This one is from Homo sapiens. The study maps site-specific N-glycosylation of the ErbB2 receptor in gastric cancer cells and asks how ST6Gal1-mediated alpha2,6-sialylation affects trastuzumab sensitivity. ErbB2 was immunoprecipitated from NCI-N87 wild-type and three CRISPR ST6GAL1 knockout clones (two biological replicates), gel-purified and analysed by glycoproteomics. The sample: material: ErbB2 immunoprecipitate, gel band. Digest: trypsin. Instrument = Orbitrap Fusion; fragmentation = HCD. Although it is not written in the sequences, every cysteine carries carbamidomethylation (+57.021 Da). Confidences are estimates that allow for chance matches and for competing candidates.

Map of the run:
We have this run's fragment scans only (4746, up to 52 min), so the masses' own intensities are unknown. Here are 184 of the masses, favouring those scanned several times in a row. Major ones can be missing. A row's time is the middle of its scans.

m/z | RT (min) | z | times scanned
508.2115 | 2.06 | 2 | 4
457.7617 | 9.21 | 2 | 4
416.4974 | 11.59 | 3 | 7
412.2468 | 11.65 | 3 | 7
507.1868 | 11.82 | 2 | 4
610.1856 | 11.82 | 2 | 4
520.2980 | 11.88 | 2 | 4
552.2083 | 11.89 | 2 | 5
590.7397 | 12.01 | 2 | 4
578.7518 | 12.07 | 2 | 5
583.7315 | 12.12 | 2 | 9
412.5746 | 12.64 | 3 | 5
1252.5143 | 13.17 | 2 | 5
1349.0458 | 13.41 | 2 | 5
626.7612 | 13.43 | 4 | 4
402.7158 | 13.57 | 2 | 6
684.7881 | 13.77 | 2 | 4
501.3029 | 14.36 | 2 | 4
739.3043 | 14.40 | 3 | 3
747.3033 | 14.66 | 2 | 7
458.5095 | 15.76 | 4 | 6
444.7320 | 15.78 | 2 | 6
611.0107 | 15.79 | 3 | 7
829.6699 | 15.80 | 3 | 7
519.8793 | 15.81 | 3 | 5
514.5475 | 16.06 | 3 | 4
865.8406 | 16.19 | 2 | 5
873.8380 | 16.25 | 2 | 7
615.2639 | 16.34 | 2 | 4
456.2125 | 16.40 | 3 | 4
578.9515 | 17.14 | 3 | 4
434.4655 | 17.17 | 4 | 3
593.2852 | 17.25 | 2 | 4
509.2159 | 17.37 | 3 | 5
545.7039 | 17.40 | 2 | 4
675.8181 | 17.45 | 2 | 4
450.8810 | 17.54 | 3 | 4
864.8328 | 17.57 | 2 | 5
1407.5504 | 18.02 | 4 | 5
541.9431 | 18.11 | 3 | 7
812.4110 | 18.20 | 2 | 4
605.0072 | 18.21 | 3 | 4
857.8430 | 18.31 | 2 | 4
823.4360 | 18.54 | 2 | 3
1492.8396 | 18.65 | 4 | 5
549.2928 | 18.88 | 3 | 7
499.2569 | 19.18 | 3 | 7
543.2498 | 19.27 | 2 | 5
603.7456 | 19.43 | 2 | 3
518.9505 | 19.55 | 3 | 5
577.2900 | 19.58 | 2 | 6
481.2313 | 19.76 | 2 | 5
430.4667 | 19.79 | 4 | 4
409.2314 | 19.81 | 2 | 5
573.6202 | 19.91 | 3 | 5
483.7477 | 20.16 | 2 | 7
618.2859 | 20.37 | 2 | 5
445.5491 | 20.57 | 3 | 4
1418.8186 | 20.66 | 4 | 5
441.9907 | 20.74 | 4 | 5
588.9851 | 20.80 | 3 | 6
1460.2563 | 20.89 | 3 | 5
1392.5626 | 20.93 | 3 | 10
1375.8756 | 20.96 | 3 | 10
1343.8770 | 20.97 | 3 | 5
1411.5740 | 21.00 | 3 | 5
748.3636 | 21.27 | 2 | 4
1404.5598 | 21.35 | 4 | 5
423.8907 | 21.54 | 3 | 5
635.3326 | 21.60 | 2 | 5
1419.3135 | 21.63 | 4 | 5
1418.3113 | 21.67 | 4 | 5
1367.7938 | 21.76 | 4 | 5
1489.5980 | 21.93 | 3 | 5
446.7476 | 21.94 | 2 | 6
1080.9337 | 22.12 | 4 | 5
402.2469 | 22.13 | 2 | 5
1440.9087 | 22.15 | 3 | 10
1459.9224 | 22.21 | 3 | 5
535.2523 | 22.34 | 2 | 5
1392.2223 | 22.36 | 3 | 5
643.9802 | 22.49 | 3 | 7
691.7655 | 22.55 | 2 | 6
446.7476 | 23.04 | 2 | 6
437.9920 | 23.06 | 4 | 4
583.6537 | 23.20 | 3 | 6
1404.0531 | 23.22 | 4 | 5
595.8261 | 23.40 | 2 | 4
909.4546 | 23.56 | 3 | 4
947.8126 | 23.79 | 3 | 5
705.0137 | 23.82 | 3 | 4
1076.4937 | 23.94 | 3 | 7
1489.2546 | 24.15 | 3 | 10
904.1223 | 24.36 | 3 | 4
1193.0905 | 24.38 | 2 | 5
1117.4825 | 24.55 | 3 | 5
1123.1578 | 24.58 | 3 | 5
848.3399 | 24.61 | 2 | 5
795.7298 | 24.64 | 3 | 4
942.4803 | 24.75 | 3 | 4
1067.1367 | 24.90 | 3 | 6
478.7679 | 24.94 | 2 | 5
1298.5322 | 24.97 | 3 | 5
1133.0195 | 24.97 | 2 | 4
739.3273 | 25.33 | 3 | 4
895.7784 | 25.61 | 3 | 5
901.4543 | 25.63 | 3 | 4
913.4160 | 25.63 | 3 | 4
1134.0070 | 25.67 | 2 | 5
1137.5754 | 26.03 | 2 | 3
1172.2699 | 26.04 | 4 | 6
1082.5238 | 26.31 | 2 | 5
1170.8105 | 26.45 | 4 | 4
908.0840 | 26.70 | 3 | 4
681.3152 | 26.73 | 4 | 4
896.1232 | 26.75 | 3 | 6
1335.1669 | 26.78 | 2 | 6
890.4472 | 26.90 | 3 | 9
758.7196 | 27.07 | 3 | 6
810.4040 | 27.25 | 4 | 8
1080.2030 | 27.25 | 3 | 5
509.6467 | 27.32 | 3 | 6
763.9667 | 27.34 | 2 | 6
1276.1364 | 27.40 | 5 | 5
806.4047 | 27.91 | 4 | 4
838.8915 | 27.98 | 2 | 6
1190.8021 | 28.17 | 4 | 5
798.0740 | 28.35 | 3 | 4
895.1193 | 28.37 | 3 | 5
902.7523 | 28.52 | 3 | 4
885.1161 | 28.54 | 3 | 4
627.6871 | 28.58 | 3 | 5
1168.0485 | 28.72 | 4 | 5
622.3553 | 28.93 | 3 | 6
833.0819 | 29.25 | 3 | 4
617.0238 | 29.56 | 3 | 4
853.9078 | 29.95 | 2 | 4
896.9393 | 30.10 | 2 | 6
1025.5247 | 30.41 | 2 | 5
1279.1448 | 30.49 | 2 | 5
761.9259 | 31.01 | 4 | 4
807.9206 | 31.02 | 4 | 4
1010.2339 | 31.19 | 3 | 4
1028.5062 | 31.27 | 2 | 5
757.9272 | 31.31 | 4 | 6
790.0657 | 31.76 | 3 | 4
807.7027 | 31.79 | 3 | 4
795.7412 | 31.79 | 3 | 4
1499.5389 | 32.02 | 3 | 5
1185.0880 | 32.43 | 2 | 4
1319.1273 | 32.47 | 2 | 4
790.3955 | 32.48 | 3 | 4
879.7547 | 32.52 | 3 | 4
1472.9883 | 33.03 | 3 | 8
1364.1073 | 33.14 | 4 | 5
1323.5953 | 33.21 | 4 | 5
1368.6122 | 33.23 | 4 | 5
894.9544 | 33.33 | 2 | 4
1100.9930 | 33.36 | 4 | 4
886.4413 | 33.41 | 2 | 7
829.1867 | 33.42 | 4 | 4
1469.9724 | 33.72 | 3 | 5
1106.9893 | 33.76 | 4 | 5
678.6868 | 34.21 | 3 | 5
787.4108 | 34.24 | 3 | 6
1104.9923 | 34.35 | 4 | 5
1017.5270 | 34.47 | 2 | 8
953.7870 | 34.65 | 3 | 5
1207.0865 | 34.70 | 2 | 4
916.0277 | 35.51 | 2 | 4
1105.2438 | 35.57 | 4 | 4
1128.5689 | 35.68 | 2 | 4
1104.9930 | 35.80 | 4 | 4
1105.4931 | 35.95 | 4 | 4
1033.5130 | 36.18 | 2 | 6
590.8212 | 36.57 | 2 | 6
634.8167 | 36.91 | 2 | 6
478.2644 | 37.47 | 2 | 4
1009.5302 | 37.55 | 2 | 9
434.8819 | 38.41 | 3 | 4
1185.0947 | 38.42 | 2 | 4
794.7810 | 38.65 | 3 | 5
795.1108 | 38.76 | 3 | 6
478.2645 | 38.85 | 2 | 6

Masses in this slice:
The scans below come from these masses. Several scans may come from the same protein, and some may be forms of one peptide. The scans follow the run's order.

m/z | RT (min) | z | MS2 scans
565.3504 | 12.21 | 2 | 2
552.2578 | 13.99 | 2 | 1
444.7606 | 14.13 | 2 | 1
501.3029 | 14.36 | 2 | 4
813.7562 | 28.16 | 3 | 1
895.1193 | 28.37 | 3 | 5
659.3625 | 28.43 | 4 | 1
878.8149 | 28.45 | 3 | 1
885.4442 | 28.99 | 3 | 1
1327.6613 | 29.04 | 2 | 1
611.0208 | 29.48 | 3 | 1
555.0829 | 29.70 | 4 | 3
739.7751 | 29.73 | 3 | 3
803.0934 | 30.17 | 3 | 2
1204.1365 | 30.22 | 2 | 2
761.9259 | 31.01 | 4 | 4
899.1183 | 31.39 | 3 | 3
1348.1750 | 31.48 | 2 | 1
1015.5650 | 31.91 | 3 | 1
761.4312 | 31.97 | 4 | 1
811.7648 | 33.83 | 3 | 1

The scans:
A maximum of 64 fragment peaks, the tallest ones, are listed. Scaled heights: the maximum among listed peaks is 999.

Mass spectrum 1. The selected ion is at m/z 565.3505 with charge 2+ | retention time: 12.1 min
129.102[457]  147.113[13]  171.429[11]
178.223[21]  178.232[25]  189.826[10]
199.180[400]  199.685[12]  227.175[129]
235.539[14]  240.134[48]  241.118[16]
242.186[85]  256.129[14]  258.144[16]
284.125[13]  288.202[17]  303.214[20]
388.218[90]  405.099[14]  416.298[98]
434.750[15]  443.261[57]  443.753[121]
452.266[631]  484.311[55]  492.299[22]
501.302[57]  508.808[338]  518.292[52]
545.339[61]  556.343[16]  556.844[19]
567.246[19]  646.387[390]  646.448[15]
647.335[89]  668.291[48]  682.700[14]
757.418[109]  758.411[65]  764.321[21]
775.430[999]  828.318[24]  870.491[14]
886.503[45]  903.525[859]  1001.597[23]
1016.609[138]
Best match: ILKETELRK
Estimated confidence: 98%
Other possibilities: none in contention
Source protein: Receptor tyrosine-protein kinase erbB-2 (ERBB2, P04626)
Labelled peaks: 147.113 (y1), 303.214 (y2), 416.298 (y3), 545.339 (y4), 646.387 (y5), 775.430 (y6), 388.218 (y6++), 903.525 (y7), 452.266 (y7++), 1016.609 (y8), 508.808 (y8++), 227.175 (b2), 484.311 (b4), 492.299 (b8++), 129.102 (y1-H2O), 757.418 (y6-H2O), 758.411 (y6-NH3), 886.503 (y7-NH3), 443.261 (y7-H2O++), 443.753 (y7-NH3++), 199.180 (a2), 556.343 (precursor-H2O++), 240.134 (KE-H2O internal), 242.186 (LK internal), 258.144 (KE internal), 556.844 (precursor-H2O++ isotope)

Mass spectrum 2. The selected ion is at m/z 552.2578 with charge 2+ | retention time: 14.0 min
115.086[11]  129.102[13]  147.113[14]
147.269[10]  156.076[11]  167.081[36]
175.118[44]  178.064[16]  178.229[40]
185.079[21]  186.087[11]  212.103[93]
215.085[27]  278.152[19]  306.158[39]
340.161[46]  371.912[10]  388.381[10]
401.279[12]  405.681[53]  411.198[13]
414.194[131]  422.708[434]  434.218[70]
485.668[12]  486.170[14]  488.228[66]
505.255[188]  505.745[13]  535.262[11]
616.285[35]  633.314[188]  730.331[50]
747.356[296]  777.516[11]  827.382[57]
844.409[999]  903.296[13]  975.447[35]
Best match: GAMPNQAQMR
Estimated confidence: 99%
Other possibilities: none in contention
Source protein: Receptor tyrosine-protein kinase erbB-2 (ERBB2, P04626)
Labelled peaks: 175.118 (y1), 306.158 (y2), 434.218 (y3), 505.255 (y4), 633.314 (y5), 747.356 (y6), 844.409 (y7), 422.708 (y7++), 975.447 (y8), 488.228 (y8++), 616.285 (y5-NH3), 730.331 (y6-NH3), 827.382 (y7-NH3), 414.194 (y7-NH3++), 212.103 (PN internal), 340.161 (PNQ internal), 411.198 (PNQA internal)

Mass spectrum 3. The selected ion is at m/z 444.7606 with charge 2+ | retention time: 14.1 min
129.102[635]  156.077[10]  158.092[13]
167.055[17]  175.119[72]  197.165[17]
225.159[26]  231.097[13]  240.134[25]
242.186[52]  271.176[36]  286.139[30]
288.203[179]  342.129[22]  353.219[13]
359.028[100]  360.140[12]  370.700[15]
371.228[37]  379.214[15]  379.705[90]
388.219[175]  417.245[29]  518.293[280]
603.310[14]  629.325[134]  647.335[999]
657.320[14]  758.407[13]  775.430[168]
Compared with scan 1, the neutral mass is about 241.18 Da lighter. Moved by the same mass, divided by the ion's charge: that scan's y3 to 175.119 (y1 here), y8 to 775.430 (y6 here), y8++ to 388.219 (y6++ here).
Best match: LKETELR
Estimated confidence: 99%
Other possibilities: none in contention
Source protein: Receptor tyrosine-protein kinase erbB-2 (ERBB2, P04626)
Labelled peaks: 175.119 (y1), 288.203 (y2), 417.245 (y3), 518.293 (y4), 647.335 (y5), 775.430 (y6), 388.219 (y6++), 242.186 (b2), 371.228 (b3), 158.092 (y1-NH3), 271.176 (y2-NH3), 629.325 (y5-H2O), 758.407 (y6-NH3), 379.214 (y6-H2O++), 379.705 (y6-NH3++), 225.159 (b2-NH3), 353.219 (b3-H2O), 231.097 (ET internal), 342.129 (ETE-H2O internal), 360.140 (ETE internal)

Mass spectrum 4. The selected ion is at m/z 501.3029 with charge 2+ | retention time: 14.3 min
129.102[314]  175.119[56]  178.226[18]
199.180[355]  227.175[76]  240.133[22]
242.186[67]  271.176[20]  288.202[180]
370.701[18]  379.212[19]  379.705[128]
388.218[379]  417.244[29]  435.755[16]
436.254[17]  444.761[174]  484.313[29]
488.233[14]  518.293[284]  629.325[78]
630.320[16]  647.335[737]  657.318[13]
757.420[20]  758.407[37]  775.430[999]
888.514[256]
Against scan 3, this peptide measures about 113.08 Da heavier. Recurring here: that scan's y1, y2, y3, y4, y5, y6 and y6++. Moved by the same mass: that scan's b3 to 484.313 (b4 here).
Best match: ILKETELR
Estimated confidence: 99%
Other possibilities: none in contention
Source protein: Receptor tyrosine-protein kinase erbB-2 (ERBB2, P04626)
Labelled peaks: 175.119 (y1), 288.202 (y2), 417.244 (y3), 518.293 (y4), 647.335 (y5), 775.430 (y6), 388.218 (y6++), 888.514 (y7), 444.761 (y7++), 227.175 (b2), 484.313 (b4), 271.176 (y2-NH3), 629.325 (y5-H2O), 757.420 (y6-H2O), 758.407 (y6-NH3), 379.212 (y6-H2O++), 379.705 (y6-NH3++), 435.755 (y7-H2O++), 199.180 (a2), 242.186 (LK internal), 488.233 (KETE internal), 436.254 (y7-H2O++ isotope)

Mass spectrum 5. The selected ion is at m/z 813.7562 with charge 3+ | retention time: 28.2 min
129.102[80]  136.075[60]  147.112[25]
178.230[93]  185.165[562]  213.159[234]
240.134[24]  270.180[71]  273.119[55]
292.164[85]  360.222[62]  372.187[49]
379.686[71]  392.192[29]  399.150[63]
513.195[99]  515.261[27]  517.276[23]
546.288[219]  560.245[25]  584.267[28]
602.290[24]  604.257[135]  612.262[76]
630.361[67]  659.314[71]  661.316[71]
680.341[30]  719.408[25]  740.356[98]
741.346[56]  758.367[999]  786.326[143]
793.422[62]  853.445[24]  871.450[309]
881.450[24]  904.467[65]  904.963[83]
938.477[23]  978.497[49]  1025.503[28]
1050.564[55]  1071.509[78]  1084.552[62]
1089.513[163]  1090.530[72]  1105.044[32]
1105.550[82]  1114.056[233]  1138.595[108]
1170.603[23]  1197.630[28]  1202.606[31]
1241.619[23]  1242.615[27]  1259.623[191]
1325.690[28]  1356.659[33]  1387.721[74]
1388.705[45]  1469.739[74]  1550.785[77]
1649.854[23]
Best match: VLGSGAFGTVYKGIW[Dioxidation]IPDGENVK
Estimated confidence: 90%
Other possibilities: none in contention
Source protein: Receptor tyrosine-protein kinase erbB-2 (ERBB2, P04626)
Labelled peaks: 147.112 (y1), 360.222 (y3), 546.288 (y5), 661.316 (y6), 758.367 (y7), 379.686 (y7++), 871.450 (y8), 1089.513 (y9), 1202.606 (y10), 1259.623 (y11), 1387.721 (y12), 1550.785 (y13), 1649.854 (y14), 904.467 (y16++), 1114.056 (y21++), 1170.603 (y22++), 213.159 (b2), 270.180 (b3), 129.102 (y1-H2O), 740.356 (y7-H2O), 741.346 (y7-NH3), 853.445 (y8-H2O), 1071.509 (y9-H2O), 1241.619 (y11-H2O), 1105.044 (y21-H2O++), 1105.550 (y21-NH3++), 938.477 (b18-H2O++), 185.165 (a2), 273.119 (GSGA internal), 292.164 (YK internal), 399.150 (PDGE internal), 513.195 (PDGEN internal), 517.276 (KGIW[Dioxidation] internal), 612.262 (PDGENV internal), 136.075 (imm. Y), 904.963 (y16++ isotope), 1242.615 (y11-H2O isotope)

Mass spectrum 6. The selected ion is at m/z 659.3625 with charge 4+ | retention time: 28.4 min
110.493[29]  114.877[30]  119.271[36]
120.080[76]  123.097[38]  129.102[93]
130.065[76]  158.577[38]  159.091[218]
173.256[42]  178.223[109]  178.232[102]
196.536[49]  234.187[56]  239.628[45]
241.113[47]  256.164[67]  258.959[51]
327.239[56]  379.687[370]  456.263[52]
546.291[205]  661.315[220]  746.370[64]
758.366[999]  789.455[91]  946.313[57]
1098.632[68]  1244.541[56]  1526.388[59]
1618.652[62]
Relative to scan 5, the neutral mass is about 195.17 Da heavier. The peaks in common include scan 5's y5, y6, y7 and y7++.
Best match: VKVLGSGAFGTVYKGIWIPDGENVK
Estimated confidence: 60%
Other possibilities: none in contention
Source protein: Receptor tyrosine-protein kinase erbB-2 (ERBB2, P04626), if the peptide is right
Labelled peaks: 546.291 (y5), 661.315 (y6), 758.366 (y7), 379.687 (y7++), 327.239 (b3), 789.455 (b16++), 129.102 (y1-H2O), 1098.632 (b12-H2O), 120.080 (imm. F), 159.091 (imm. W)

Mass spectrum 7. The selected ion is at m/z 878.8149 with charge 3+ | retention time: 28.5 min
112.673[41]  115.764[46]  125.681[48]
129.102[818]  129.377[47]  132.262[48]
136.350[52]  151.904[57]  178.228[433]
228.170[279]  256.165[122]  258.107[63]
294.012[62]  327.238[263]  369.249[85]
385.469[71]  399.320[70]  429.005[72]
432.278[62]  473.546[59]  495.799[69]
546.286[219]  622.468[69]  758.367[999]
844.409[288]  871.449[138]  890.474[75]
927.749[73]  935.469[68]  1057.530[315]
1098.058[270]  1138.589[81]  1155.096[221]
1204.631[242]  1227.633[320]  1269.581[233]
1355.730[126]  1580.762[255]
Against scan 5, this peptide measures about 195.18 Da heavier. Shared peaks include that scan's y5, y7 and y8.
Best match: VKVLGSGAFGTVYKGIWIPDGENVK
Estimated confidence: 90%
Other possibilities: none in contention
Source protein: Receptor tyrosine-protein kinase erbB-2 (ERBB2, P04626)
Labelled peaks: 546.286 (y5), 758.367 (y7), 871.449 (y8), 1057.530 (y9), 1227.633 (y11), 1355.730 (y12), 1098.058 (y21++), 228.170 (b2), 327.238 (b3), 129.102 (y1-H2O)

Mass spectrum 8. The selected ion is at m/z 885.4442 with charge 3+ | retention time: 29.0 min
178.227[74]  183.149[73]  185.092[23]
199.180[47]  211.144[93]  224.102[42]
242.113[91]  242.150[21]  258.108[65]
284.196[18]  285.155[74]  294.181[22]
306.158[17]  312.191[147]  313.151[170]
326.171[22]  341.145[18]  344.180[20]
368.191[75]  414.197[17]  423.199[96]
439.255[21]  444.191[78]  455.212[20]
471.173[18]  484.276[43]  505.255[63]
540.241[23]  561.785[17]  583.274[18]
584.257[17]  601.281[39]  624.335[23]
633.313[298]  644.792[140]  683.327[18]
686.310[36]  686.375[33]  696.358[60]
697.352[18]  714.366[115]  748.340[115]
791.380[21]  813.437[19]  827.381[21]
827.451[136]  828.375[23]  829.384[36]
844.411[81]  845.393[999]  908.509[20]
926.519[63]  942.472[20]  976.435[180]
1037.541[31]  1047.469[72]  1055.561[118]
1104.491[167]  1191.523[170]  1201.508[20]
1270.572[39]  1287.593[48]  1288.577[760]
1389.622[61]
Relative to scan 2, the neutral mass is about 1550.81 Da heavier. Recurring here: that scan's y2, y4 and y5.
Best match: LLQETELVEPLTPSGAMPN[Deamidated]QAQMR
Estimated confidence: 98%
Other possibilities: none in contention
Source protein: Receptor tyrosine-protein kinase erbB-2 (ERBB2, P04626)
Labelled peaks: 306.158 (y2), 505.255 (y4), 633.313 (y5), 748.340 (y6), 845.393 (y7), 423.199 (y7++), 976.435 (y8), 1047.469 (y9), 1104.491 (y10), 1191.523 (y11), 1288.577 (y12), 644.792 (y12++), 1389.622 (y13), 484.276 (b4), 714.366 (b6), 827.451 (b7), 926.519 (b8), 1055.561 (b9), 1270.572 (y12-H2O), 686.310 (y13-H2O++), 791.380 (y15-H2O++), 696.358 (b6-H2O), 908.509 (b8-H2O), 199.180 (a2), 686.375 (a6), 183.149 (PL-CO internal), 185.092 (PS internal), 211.144 (PL internal), 224.102 (PSG-H2O internal), 242.113 (PSG internal), 242.150 (LQ internal), 258.108 (QE internal), 294.181 (PLT-H2O internal), 312.191 (PLT internal), 313.151 (PSGA internal), 326.171 (VEP internal), 341.145 (PN[Deamidated]Q internal), 344.180 (TEL internal), 439.255 (LVEP internal), 444.191 (PSGAM internal), 540.241 (PN[Deamidated]QAQ internal)

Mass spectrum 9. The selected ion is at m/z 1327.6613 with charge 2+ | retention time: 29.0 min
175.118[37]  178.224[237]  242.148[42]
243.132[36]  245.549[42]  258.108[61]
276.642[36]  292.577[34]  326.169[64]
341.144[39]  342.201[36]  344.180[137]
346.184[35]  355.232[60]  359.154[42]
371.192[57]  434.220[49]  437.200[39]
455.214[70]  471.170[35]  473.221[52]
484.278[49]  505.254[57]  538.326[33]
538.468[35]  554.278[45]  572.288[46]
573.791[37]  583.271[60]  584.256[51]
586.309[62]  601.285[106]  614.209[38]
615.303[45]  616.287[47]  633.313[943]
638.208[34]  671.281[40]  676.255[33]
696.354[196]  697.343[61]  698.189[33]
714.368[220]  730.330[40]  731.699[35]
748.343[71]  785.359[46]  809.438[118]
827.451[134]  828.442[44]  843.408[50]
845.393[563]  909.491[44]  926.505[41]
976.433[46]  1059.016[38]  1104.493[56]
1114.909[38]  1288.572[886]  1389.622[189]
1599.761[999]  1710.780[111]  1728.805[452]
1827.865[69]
The same neutral mass as scan 8, in a different charge state and at about the same time. Recurring here: scan 8's y4, y5, y6, y7, y8, y10, y12 and y13.
Best match: LLQETELVEPLTPSGAMPN[Deamidated]QAQMR
Estimated confidence: 99%
Other possibilities: none in contention
Source protein: Receptor tyrosine-protein kinase erbB-2 (ERBB2, P04626)
Labelled peaks: 175.118 (y1), 434.220 (y3), 505.254 (y4), 633.313 (y5), 748.343 (y6), 845.393 (y7), 976.433 (y8), 1104.493 (y10), 1288.572 (y12), 1389.622 (y13), 1599.761 (y15), 1728.805 (y16), 1827.865 (y17), 355.232 (b3), 484.278 (b4), 714.368 (b6), 827.451 (b7), 616.287 (y5-NH3), 1710.780 (y16-H2O), 696.354 (b6-H2O), 697.343 (b6-NH3), 809.438 (b7-H2O), 909.491 (b8-NH3), 242.148 (LQ internal), 243.132 (EL internal), 258.108 (QE internal), 326.169 (VEP internal), 341.144 (PN[Deamidated]Q internal), 342.201 (ELV internal), 344.180 (TEL internal), 359.154 (QET internal), 371.192 (LQE internal), 473.221 (ETEL internal), 671.281 (PN[Deamidated]QAQM internal)

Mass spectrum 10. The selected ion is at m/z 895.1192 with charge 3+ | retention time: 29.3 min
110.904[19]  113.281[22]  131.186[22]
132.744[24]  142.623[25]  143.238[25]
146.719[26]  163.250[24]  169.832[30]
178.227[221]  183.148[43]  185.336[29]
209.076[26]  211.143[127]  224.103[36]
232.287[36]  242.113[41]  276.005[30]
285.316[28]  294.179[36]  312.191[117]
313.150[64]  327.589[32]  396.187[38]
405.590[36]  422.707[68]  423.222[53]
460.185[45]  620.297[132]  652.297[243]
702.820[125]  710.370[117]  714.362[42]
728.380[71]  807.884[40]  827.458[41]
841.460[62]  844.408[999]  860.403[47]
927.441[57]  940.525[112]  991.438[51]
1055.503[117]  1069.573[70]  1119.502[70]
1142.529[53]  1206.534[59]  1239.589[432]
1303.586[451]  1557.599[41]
Best match: LLQE[Methyl]TELVEPLTPSGAM[Oxidation]PNQAQMR
Estimated confidence: 20%
Other possibilities: LLQETE[Methyl]LVEPLTPSGAM[Oxidation]PNQAQMR 20%
The fragments leave the site open.
Source protein: Receptor tyrosine-protein kinase erbB-2 (ERBB2, P04626), if the peptide is right
Labelled peaks (top candidate): 844.408 (y7), 422.707 (y7++), 991.438 (y8), 1119.502 (y10), 1206.534 (y11), 1303.586 (y12), 652.297 (y12++), 702.820 (y13++), 807.884 (y15++), 728.380 (b6), 841.460 (b7), 940.525 (b8), 1069.573 (b9), 927.441 (y8-CH4SO), 1055.503 (y10-CH4SO), 1142.529 (y11-CH4SO), 1239.589 (y12-CH4SO), 620.297 (y12-CH4SO++), 710.370 (b6-H2O), 183.148 (PL-CO internal), 211.143 (PL internal), 224.103 (PSG-H2O internal), 242.113 (PSG internal), 294.179 (PLT-H2O internal), 312.191 (PLT internal), 313.150 (PSGA internal), 460.185 (PSGAM[Oxidation] internal)

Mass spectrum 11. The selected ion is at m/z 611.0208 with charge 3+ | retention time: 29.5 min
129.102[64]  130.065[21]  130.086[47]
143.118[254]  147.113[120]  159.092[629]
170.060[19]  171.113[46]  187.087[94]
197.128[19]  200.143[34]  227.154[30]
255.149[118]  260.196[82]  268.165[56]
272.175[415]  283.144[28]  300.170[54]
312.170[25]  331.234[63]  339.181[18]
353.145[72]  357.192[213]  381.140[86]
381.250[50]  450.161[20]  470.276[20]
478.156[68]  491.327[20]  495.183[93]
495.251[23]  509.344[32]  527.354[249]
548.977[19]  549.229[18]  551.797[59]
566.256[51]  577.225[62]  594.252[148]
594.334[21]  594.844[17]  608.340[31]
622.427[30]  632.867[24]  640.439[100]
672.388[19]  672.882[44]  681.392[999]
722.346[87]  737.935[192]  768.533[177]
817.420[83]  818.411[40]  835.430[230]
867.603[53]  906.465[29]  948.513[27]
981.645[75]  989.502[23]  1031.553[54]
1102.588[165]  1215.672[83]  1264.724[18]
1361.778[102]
Best match: GIWIPD[Dehydrated]GENVKIPVAIK
Estimated confidence: 60%
Other possibilities: GIWIPDGE[Dehydrated]NVKIPVAIK 25%
The fragments leave the site open.
Source protein: Receptor tyrosine-protein kinase erbB-2 (ERBB2, P04626)
Labelled peaks (top candidate): 147.113 (y1), 260.196 (y2), 331.234 (y3), 527.354 (y5), 640.439 (y6), 768.533 (y7), 867.603 (y8), 981.645 (y9), 491.327 (y9++), 1264.724 (y12), 632.867 (y12++), 1361.778 (y13), 681.392 (y13++), 737.935 (y14++), 171.113 (b2), 357.192 (b3), 470.276 (b4), 129.102 (y1-H2O), 130.086 (y1-NH3), 672.388 (y13-H2O++), 672.882 (y13-NH3++), 339.181 (b3-H2O), 143.118 (a2), 197.128 (PV internal), 268.165 (PVA internal), 272.175 (IW-CO internal), 300.170 (IW internal), 381.140 (PD[Dehydrated]GE internal), 381.250 (IPVA internal), 495.183 (PD[Dehydrated]GEN internal), 594.252 (PD[Dehydrated]GENV internal), 159.092 (imm. W)

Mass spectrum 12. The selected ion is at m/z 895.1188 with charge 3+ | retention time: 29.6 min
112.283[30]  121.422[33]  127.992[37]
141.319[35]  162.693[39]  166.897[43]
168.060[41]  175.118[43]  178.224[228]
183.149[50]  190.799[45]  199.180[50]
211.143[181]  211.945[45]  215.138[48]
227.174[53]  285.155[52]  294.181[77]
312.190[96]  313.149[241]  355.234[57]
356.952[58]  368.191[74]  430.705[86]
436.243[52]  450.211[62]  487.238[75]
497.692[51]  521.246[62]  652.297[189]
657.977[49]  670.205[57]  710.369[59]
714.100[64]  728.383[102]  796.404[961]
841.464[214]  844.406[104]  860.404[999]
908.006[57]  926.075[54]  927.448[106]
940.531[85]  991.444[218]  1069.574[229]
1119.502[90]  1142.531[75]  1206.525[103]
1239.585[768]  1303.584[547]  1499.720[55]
Best match: LLQE[Methyl]TELVEPLTPSGAMPNQAQM[Oxidation]R
Estimated confidence: 45%
Other possibilities: LLQETE[Methyl]LVEPLTPSGAMPNQAQM[Oxidation]R 45%
The fragments leave the site open.
Source protein: Receptor tyrosine-protein kinase erbB-2 (ERBB2, P04626)
Labelled peaks (top candidate): 175.118 (y1), 450.211 (y3), 521.246 (y4), 860.404 (y7), 430.705 (y7++), 991.444 (y8), 1119.502 (y10), 1206.525 (y11), 1303.584 (y12), 652.297 (y12++), 227.174 (b2), 355.234 (b3), 728.383 (b6), 841.464 (b7), 940.531 (b8), 1069.574 (b9), 796.404 (y7-CH4SO), 927.448 (y8-CH4SO), 1142.531 (y11-CH4SO), 1239.585 (y12-CH4SO), 1499.720 (y14-H2O), 710.369 (b6-H2O), 199.180 (a2), 183.149 (PL-CO internal), 211.143 (PL internal), 215.138 (LT internal), 294.181 (PLT-H2O internal), 312.190 (PLT internal), 313.149 (PSGA internal), 487.238 (E[Methyl]TEL internal)

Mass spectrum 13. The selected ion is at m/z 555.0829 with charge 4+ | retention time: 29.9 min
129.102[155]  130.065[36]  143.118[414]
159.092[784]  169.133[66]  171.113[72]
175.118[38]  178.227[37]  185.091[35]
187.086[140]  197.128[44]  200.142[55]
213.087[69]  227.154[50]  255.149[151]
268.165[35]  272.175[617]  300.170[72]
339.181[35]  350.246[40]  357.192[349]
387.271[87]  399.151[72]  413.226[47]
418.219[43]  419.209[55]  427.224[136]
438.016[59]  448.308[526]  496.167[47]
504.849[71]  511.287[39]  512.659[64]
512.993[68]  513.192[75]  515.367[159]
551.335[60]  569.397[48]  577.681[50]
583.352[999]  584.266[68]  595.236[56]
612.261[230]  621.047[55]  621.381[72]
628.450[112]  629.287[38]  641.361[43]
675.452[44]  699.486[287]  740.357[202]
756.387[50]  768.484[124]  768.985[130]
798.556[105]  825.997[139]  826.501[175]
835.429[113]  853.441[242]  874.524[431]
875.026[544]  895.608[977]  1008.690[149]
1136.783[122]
Best match: GIWIPDGENVKIPVAIKVLR
Estimated confidence: 99%
Other possibilities: none in contention
Source protein: Receptor tyrosine-protein kinase erbB-2 (ERBB2, P04626)
Labelled peaks: 175.118 (y1), 387.271 (y3), 515.367 (y4), 628.450 (y5), 699.486 (y6), 350.246 (y6++), 798.556 (y7), 895.608 (y8), 448.308 (y8++), 1008.690 (y9), 504.849 (y9++), 1136.783 (y10), 675.452 (y12++), 768.484 (y14++), 512.659 (y14+++), 825.997 (y15++), 874.524 (y16++), 583.352 (y16+++), 621.047 (y17+++), 171.113 (b2), 357.192 (b3), 339.181 (b3-H2O), 143.118 (a2), 169.133 (PV-CO internal), 185.091 (PD-CO internal), 197.128 (PV internal), 213.087 (PD internal), 268.165 (PVA internal), 272.175 (IW-CO internal), 300.170 (IW internal), 399.151 (PDGE internal), 513.192 (PDGEN internal), 612.261 (PDGENV internal), 159.092 (imm. W), 512.993 (y14+++ isotope), 621.381 (y17+++ isotope), 768.985 (y14++ isotope), 826.501 (y15++ isotope), 875.026 (y16++ isotope)

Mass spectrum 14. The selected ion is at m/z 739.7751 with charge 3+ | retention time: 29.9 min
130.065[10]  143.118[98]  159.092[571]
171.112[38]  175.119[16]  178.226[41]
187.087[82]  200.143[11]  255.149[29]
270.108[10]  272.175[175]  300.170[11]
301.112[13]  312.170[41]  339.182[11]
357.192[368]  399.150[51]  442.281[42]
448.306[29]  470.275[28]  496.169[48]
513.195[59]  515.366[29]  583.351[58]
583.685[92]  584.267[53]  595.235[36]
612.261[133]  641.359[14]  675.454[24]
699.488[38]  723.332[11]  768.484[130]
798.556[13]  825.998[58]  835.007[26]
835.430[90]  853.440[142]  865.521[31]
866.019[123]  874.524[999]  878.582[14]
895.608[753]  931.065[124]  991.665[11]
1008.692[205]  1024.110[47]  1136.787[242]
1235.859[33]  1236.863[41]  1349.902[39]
The same neutral mass as scan 13, at another charge and at about the same time. Shared peaks include that scan's y8, y8++, y9, y10, y12++, y14++, y15++ and y16++.
Best match: GIWIPDGENVKIPVAIKVLR
Estimated confidence: 99%
Other possibilities: none in contention
Source protein: Receptor tyrosine-protein kinase erbB-2 (ERBB2, P04626)
Labelled peaks: 175.119 (y1), 515.366 (y4), 699.488 (y6), 798.556 (y7), 895.608 (y8), 448.306 (y8++), 1008.692 (y9), 1136.787 (y10), 1235.859 (y11), 1349.902 (y12), 675.454 (y12++), 768.484 (y14++), 825.998 (y15++), 874.524 (y16++), 931.065 (y17++), 1024.110 (y18++), 171.112 (b2), 357.192 (b3), 470.275 (b4), 878.582 (y8-NH3), 991.665 (y9-NH3), 865.521 (y16-H2O++), 339.182 (b3-H2O), 143.118 (a2), 442.281 (a4), 270.108 (PDG internal), 272.175 (IW-CO internal), 300.170 (IW internal), 301.112 (GEN internal), 399.150 (PDGE internal), 513.195 (PDGEN internal), 612.261 (PDGENV internal), 159.092 (imm. W), 1236.863 (y11 isotope)

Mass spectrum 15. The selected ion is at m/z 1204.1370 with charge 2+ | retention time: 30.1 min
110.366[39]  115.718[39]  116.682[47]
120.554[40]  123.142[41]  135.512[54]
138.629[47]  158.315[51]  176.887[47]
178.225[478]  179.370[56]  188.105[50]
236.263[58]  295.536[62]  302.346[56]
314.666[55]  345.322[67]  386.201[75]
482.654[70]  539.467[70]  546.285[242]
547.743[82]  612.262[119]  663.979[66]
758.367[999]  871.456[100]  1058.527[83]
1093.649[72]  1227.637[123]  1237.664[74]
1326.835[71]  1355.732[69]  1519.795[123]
Relative to scan 5, the neutral mass is about 31.99 Da lighter. The peaks in common include that scan's y5, y7 and y8. Moved by the same mass: that scan's y11 to 1227.637, y12 to 1355.732.
Best match: VLGSGAFGTVYKGIWIPDGENVK
Estimated confidence: 90%
Other possibilities: none in contention
Source protein: Receptor tyrosine-protein kinase erbB-2 (ERBB2, P04626)
Labelled peaks: 546.285 (y5), 758.367 (y7), 871.456 (y8), 1227.637 (y11), 1355.732 (y12), 1237.664 (b13), 1519.795 (b15-NH3), 612.262 (PDGENV internal)

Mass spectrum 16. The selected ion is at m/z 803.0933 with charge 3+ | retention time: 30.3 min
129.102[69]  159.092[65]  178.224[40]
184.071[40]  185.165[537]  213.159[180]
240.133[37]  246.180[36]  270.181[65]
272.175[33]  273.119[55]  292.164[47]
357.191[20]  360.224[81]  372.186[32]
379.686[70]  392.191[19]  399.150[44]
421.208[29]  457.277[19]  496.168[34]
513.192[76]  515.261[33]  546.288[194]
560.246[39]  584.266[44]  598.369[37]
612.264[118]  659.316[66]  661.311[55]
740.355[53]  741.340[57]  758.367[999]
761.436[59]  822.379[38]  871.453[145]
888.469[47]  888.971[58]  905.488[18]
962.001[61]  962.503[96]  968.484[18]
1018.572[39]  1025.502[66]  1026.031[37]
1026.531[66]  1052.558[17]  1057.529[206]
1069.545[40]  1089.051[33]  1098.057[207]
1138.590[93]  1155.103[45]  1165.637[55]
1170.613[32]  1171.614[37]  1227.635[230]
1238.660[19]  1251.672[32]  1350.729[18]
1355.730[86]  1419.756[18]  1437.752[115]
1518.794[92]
Same neutral mass as scan 15, at another charge and at about the same time. Shared peaks include scan 15's y5, y7, y8, y11 and y12.
Best match: VLGSGAFGTVYKGIWIPDGENVK
Estimated confidence: 99%
Other possibilities: none in contention
Source protein: Receptor tyrosine-protein kinase erbB-2 (ERBB2, P04626)
Labelled peaks: 246.180 (y2), 360.224 (y3), 546.288 (y5), 661.311 (y6), 758.367 (y7), 379.686 (y7++), 871.453 (y8), 1057.529 (y9), 1170.613 (y10), 1227.635 (y11), 1355.730 (y12), 1518.794 (y13), 888.469 (y16++), 962.001 (y17++), 1026.031 (y19++), 1069.545 (y20++), 1098.057 (y21++), 213.159 (b2), 270.181 (b3), 1350.729 (b14), 129.102 (y1-H2O), 740.355 (y7-H2O), 741.340 (y7-NH3), 1089.051 (y21-H2O++), 185.165 (a2), 273.119 (GSGA internal), 292.164 (YK internal), 357.191 (GIW internal), 399.150 (PDGE internal), 421.208 (GTVY internal), 513.192 (PDGEN internal), 612.264 (PDGENV internal), 159.092 (imm. W), 888.971 (y16++ isotope), 962.503 (y17++ isotope), 1026.531 (y19++ isotope), 1171.614 (y10 isotope)

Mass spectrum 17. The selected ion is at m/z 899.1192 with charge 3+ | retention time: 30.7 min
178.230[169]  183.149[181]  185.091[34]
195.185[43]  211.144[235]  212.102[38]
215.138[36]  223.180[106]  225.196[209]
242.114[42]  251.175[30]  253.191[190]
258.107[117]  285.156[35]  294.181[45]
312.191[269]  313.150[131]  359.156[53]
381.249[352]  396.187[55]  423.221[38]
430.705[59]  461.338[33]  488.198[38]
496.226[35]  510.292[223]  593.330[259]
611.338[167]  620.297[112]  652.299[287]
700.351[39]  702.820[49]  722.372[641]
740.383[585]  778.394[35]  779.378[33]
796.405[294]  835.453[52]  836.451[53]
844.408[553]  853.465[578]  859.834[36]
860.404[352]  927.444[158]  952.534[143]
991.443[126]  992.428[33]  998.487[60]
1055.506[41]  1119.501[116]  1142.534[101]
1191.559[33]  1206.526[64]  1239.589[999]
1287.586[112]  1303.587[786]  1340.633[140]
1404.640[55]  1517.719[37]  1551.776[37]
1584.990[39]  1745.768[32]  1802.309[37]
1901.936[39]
Best match: [Delta:H(2)C(2)]-LLQETELVEPLTPSGAMPNQAQM[Oxidation]R
Estimated confidence: 75%
Other possibilities: [Delta:H(2)C(2)]-LLQETELVEPLTPSGAM[Oxidation]PNQAQMR 10%
The fragments leave the site open.
Source protein: Receptor tyrosine-protein kinase erbB-2 (ERBB2, P04626)
Labelled peaks (top candidate): 860.404 (y7), 430.705 (y7++), 991.443 (y8), 496.226 (y8++), 1119.501 (y10), 1206.526 (y11), 1303.587 (y12), 652.299 (y12++), 1404.640 (y13), 702.820 (y13++), 1517.719 (y14), 253.191 (b2), 381.249 (b3), 510.292 (b4), 611.338 (b5), 740.383 (b6), 853.465 (b7), 952.534 (b8), 796.405 (y7-CH4SO), 927.444 (y8-CH4SO), 998.487 (y9-CH4SO), 1055.506 (y10-CH4SO), 1142.534 (y11-CH4SO), 1239.589 (y12-CH4SO), 620.297 (y12-CH4SO++), 1340.633 (y13-CH4SO), 593.330 (b5-H2O), 722.372 (b6-H2O), 835.453 (b7-H2O), 225.196 (a2), 183.149 (PL-CO internal), 185.091 (PS internal), 211.144 (PL internal), 212.102 (PN internal), 215.138 (LT internal), 242.114 (PSG internal), 258.107 (QE internal), 294.181 (PLT-H2O internal), 312.191 (PLT internal), 313.150 (PSGA internal), 359.156 (QET internal), 488.198 (QETE internal), 836.451 (b7-H2O isotope)

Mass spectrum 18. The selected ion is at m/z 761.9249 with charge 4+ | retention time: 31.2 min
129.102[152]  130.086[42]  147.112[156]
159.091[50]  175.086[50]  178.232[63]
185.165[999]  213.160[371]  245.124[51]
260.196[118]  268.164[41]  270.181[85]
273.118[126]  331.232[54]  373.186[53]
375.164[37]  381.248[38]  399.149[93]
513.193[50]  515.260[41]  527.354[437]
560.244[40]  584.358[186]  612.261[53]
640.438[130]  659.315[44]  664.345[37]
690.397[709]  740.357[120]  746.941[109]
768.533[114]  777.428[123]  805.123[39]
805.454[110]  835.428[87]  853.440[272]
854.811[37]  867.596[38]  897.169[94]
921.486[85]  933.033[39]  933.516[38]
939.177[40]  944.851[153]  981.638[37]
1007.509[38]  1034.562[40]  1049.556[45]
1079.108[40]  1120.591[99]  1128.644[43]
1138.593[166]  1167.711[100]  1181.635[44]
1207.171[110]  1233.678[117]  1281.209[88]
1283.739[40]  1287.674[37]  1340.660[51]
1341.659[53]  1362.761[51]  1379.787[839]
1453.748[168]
Against scan 16, the neutral mass is about 637.41 Da heavier. Recurring here: that scan's b2 and b3. Shifted by that mass, divided by the ion's charge: scan 16's y16++ to 1207.171 (y22++ here).
Best match: VLGSGAFGTVYKGIW[Oxidation]IPDGENVKIPVAIK
Estimated confidence: 70%
Other possibilities: none in contention
Source protein: Receptor tyrosine-protein kinase erbB-2 (ERBB2, P04626), if the peptide is right
Labelled peaks: 147.112 (y1), 260.196 (y2), 331.232 (y3), 527.354 (y5), 640.438 (y6), 768.533 (y7), 867.596 (y8), 981.638 (y9), 1167.711 (y11), 584.358 (y11++), 1379.787 (y13), 690.397 (y13++), 746.941 (y14++), 933.033 (y17++), 1207.171 (y22++), 805.123 (y22+++), 944.851 (y27+++), 213.160 (b2), 270.181 (b3), 129.102 (y1-H2O), 130.086 (y1-NH3), 1362.761 (y13-NH3), 185.165 (a2), 268.164 (PVA internal), 273.118 (GSGA internal), 373.186 (GIW[Oxidation] internal), 381.248 (IPVA internal), 399.149 (PDGE internal), 513.193 (PDGEN internal), 612.261 (PDGENV internal), 159.091 (imm. W), 805.454 (y22+++ isotope)

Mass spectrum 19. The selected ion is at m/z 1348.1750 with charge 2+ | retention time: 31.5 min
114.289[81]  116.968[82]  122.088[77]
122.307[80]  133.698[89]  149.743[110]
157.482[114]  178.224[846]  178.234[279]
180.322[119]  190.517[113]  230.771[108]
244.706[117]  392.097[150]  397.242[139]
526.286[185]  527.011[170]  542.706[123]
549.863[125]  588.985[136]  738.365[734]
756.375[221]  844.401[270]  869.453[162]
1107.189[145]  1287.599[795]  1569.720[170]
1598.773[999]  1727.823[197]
Best match: [Acetyl]-LLQETELVEPLTPSGAMPNQAQMR
Estimated confidence: 40%
Other possibilities: none in contention
Source protein: Receptor tyrosine-protein kinase erbB-2 (ERBB2, P04626), if the peptide is right
Labelled peaks: 844.401 (y7), 1287.599 (y12), 1598.773 (y15), 1727.823 (y16), 397.242 (b3), 526.286 (b4), 756.375 (b6), 869.453 (b7), 738.365 (b6-H2O)

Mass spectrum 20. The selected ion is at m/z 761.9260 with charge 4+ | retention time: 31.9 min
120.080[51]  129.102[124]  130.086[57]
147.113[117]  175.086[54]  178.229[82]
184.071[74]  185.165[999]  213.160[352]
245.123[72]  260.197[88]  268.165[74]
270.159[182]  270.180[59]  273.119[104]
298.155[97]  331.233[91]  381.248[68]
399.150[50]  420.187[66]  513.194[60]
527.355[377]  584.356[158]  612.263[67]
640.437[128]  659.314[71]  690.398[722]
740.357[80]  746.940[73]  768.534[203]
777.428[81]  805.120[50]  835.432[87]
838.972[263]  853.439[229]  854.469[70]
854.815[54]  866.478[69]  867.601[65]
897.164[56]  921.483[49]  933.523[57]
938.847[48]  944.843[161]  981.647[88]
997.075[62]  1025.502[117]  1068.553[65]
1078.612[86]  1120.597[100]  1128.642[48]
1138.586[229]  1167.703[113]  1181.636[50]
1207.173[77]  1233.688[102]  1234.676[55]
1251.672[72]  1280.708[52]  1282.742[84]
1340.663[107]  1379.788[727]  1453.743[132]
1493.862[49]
Relative to scan 16, the neutral mass is about 637.42 Da heavier. Recurring here: that scan's b2 and b3. Moved by the same mass, divided by the ion's charge: scan 16's y16++ to 1207.173 (y22++ here), y17++ to 1280.708 (y23++ here).
Best match: VLGSGAFGTVYKGIW[Oxidation]IPDGENVKIPVAIK
Estimated confidence: 70%
Other possibilities: none in contention
Source protein: Receptor tyrosine-protein kinase erbB-2 (ERBB2, P04626), if the peptide is right
Labelled peaks: 147.113 (y1), 260.197 (y2), 331.233 (y3), 527.355 (y5), 640.437 (y6), 768.534 (y7), 867.601 (y8), 981.647 (y9), 1167.703 (y11), 584.356 (y11++), 1282.742 (y12), 1379.788 (y13), 690.398 (y13++), 746.940 (y14++), 997.075 (y18++), 1078.612 (y19++), 1207.173 (y22++), 805.120 (y22+++), 1280.708 (y23++), 944.843 (y27+++), 213.160 (b2), 270.180 (b3), 129.102 (y1-H2O), 130.086 (y1-NH3), 838.972 (y15-H2O++), 185.165 (a2), 268.165 (PVA internal), 273.119 (GSGA internal), 381.248 (IPVA internal), 399.150 (PDGE internal), 513.194 (PDGEN internal), 612.263 (PDGENV internal), 120.080 (imm. F)

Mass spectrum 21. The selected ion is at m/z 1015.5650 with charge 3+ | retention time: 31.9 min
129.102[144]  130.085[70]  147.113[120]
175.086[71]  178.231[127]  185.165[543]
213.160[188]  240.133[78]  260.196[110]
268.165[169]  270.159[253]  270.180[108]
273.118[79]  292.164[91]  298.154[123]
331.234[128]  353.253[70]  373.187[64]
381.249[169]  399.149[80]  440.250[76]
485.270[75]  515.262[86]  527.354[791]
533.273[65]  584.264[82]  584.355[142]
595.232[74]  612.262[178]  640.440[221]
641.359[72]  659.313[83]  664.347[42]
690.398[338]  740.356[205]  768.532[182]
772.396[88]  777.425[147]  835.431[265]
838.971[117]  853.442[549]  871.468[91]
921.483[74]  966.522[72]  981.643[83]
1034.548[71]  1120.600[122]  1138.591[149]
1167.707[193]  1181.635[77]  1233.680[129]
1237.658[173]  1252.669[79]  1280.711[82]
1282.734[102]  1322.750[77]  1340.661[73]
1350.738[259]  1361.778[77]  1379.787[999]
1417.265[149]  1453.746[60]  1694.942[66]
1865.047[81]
Against scan 16, the neutral mass is about 637.42 Da heavier. The peaks in common include scan 16's b2, b3 and b14. Moved by the same mass, divided by the ion's charge: that scan's y9 to 1694.942 (y15 here), y11 to 1865.047 (y17 here), y17++ to 1280.711 (y23++ here).
Best match: VLGSGAFGTVYKGIW[Oxidation]IPDGENVKIPVAIK
Estimated confidence: 75%
Other possibilities: none in contention
Source protein: Receptor tyrosine-protein kinase erbB-2 (ERBB2, P04626), if the peptide is right
Labelled peaks: 147.113 (y1), 260.196 (y2), 331.234 (y3), 527.354 (y5), 640.440 (y6), 768.532 (y7), 981.643 (y9), 1167.707 (y11), 584.355 (y11++), 1282.734 (y12), 1379.787 (y13), 690.398 (y13++), 1694.942 (y15), 1865.047 (y17), 1280.711 (y23++), 213.160 (b2), 270.180 (b3), 485.270 (b6), 1237.658 (b13), 1350.738 (b14), 129.102 (y1-H2O), 130.085 (y1-NH3), 1361.778 (y13-H2O), 838.971 (y15-H2O++), 772.396 (b9-H2O), 871.468 (b10-H2O), 185.165 (a2), 1322.750 (a14), 268.165 (PVA internal), 273.118 (GSGA internal), 292.164 (YK internal), 373.187 (GIW[Oxidation] internal), 381.249 (IPVA internal), 399.149 (PDGE internal), 612.262 (PDGENV internal)

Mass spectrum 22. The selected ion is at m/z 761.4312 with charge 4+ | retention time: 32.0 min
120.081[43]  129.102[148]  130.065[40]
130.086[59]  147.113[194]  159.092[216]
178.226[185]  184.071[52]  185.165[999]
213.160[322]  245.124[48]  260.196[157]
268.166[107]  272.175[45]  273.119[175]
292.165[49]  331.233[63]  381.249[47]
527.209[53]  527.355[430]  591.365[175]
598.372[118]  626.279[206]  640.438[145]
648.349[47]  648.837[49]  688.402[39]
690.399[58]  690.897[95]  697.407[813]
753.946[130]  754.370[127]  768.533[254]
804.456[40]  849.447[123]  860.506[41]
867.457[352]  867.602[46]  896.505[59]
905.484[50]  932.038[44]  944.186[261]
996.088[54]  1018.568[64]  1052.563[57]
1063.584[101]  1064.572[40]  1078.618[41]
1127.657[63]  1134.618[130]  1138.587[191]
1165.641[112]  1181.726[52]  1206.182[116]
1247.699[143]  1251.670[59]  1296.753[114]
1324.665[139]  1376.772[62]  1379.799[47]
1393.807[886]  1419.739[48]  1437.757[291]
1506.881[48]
Relative to scan 15, the neutral mass is about 635.44 Da heavier. Shifted by that mass: that scan's y5 to 1181.726 (y11 here), y7 to 1393.807 (y13 here), y8 to 1506.881 (y14 here).
Best match: VLGSGAFGTVYKGIWIPDGE[Methyl]NVKIPVAIK
Estimated confidence: 85%
Other possibilities: none in contention
Source protein: Receptor tyrosine-protein kinase erbB-2 (ERBB2, P04626)
Labelled peaks: 147.113 (y1), 260.196 (y2), 331.233 (y3), 527.355 (y5), 640.438 (y6), 768.533 (y7), 867.602 (y8), 1181.726 (y11), 591.365 (y11++), 1296.753 (y12), 1393.807 (y13), 697.407 (y13++), 1506.881 (y14), 753.946 (y14++), 932.038 (y17++), 996.088 (y18++), 1206.182 (y22++), 804.456 (y22+++), 944.186 (y27+++), 213.160 (b2), 129.102 (y1-H2O), 130.086 (y1-NH3), 1376.772 (y13-NH3), 688.402 (y13-H2O++), 185.165 (a2), 268.166 (PVA internal), 273.119 (GSGA internal), 292.165 (YK internal), 381.249 (IPVA internal), 527.209 (PDGE[Methyl]N internal), 626.279 (PDGE[Methyl]NV internal), 120.081 (imm. F), 159.092 (imm. W)

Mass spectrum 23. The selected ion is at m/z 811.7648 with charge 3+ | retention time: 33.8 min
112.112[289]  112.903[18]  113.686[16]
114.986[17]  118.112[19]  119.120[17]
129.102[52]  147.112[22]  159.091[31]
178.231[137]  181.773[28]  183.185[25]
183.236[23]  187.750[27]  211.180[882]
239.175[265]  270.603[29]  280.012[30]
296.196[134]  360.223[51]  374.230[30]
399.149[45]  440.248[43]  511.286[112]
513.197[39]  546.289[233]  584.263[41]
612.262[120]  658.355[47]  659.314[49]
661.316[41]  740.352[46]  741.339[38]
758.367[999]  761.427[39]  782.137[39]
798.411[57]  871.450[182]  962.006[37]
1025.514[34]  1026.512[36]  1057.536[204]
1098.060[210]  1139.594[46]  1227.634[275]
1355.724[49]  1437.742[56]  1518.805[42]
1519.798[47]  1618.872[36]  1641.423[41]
Compared with scan 15, this peptide measures about 26.01 Da heavier. Recurring here: that scan's y5, y7, y8, y11 and y12.
Best match: [Delta:H(2)C(2)]-VLGSGAFGTVYKGIWIPDGENVK
Estimated confidence: 85%
Other possibilities: none in contention
Source protein: Receptor tyrosine-protein kinase erbB-2 (ERBB2, P04626)
Labelled peaks: 147.112 (y1), 360.223 (y3), 546.289 (y5), 661.316 (y6), 758.367 (y7), 871.450 (y8), 1057.536 (y9), 1227.634 (y11), 1355.724 (y12), 1518.805 (y13), 962.006 (y17++), 1098.060 (y21++), 239.175 (b2), 296.196 (b3), 440.248 (b5), 511.286 (b6), 658.355 (b7), 129.102 (y1-H2O), 740.352 (y7-H2O), 741.339 (y7-NH3), 798.411 (b9-H2O), 211.180 (a2), 399.149 (PDGE internal), 513.197 (PDGEN internal), 612.262 (PDGENV internal), 159.091 (imm. W), 1519.798 (y13 isotope)

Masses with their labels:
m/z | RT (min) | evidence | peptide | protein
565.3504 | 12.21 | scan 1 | ILKETELRK | ERBB2
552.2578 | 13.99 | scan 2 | GAMPNQAQMR | ERBB2
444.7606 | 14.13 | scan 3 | LKETELR | ERBB2
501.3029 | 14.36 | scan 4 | ILKETELR | ERBB2
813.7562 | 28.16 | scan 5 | VLGSGAFGTVYKGIW[Dioxidation]IPDGENVK | ERBB2
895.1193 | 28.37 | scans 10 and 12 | LLQE[Methyl]TELVEPLTPSGAMPNQAQM[Oxidation]R (site uncertain) | ERBB2
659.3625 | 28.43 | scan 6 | VKVLGSGAFGTVYKGIWIPDGENVK (uncertain) | ERBB2, if the peptide is right
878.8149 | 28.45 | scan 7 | VKVLGSGAFGTVYKGIWIPDGENVK | ERBB2
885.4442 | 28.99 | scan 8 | LLQETELVEPLTPSGAMPN[Deamidated]QAQMR | ERBB2
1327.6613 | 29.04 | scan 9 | LLQETELVEPLTPSGAMPN[Deamidated]QAQMR | ERBB2
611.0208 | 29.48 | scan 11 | GIWIPD[Dehydrated]GENVKIPVAIK (site uncertain) | ERBB2
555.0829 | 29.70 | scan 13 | GIWIPDGENVKIPVAIKVLR | ERBB2
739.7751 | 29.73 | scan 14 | GIWIPDGENVKIPVAIKVLR | ERBB2
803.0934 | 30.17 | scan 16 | VLGSGAFGTVYKGIWIPDGENVK | ERBB2
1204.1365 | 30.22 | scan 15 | VLGSGAFGTVYKGIWIPDGENVK | ERBB2
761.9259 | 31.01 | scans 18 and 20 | VLGSGAFGTVYKGIW[Oxidation]IPDGENVKIPVAIK (uncertain) | ERBB2, if the peptide is right
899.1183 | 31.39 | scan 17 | [Delta:H(2)C(2)]-LLQETELVEPLTPSGAMPNQAQM[Oxidation]R (site uncertain) | ERBB2
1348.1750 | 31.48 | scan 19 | [Acetyl]-LLQETELVEPLTPSGAMPNQAQMR (only a guess) | ERBB2, if the peptide is right
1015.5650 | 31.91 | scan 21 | VLGSGAFGTVYKGIW[Oxidation]IPDGENVKIPVAIK (uncertain) | ERBB2, if the peptide is right
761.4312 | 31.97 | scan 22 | VLGSGAFGTVYKGIWIPDGE[Methyl]NVKIPVAIK | ERBB2
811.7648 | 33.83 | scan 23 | [Delta:H(2)C(2)]-VLGSGAFGTVYKGIWIPDGENVK | ERBB2

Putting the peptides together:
- Scans 1, 2, 3, 4, 5, 7, 8, 9, 11, 12, 13, 14, 15, 16, 17, 22 and 23: 10 peptides of Receptor tyrosine-protein kinase erbB-2 (ERBB2, P04626). These scans cover residues 690-756 of its 1255 residues. Scans 6, 10, 18, 19, 20 and 21 may belong here too.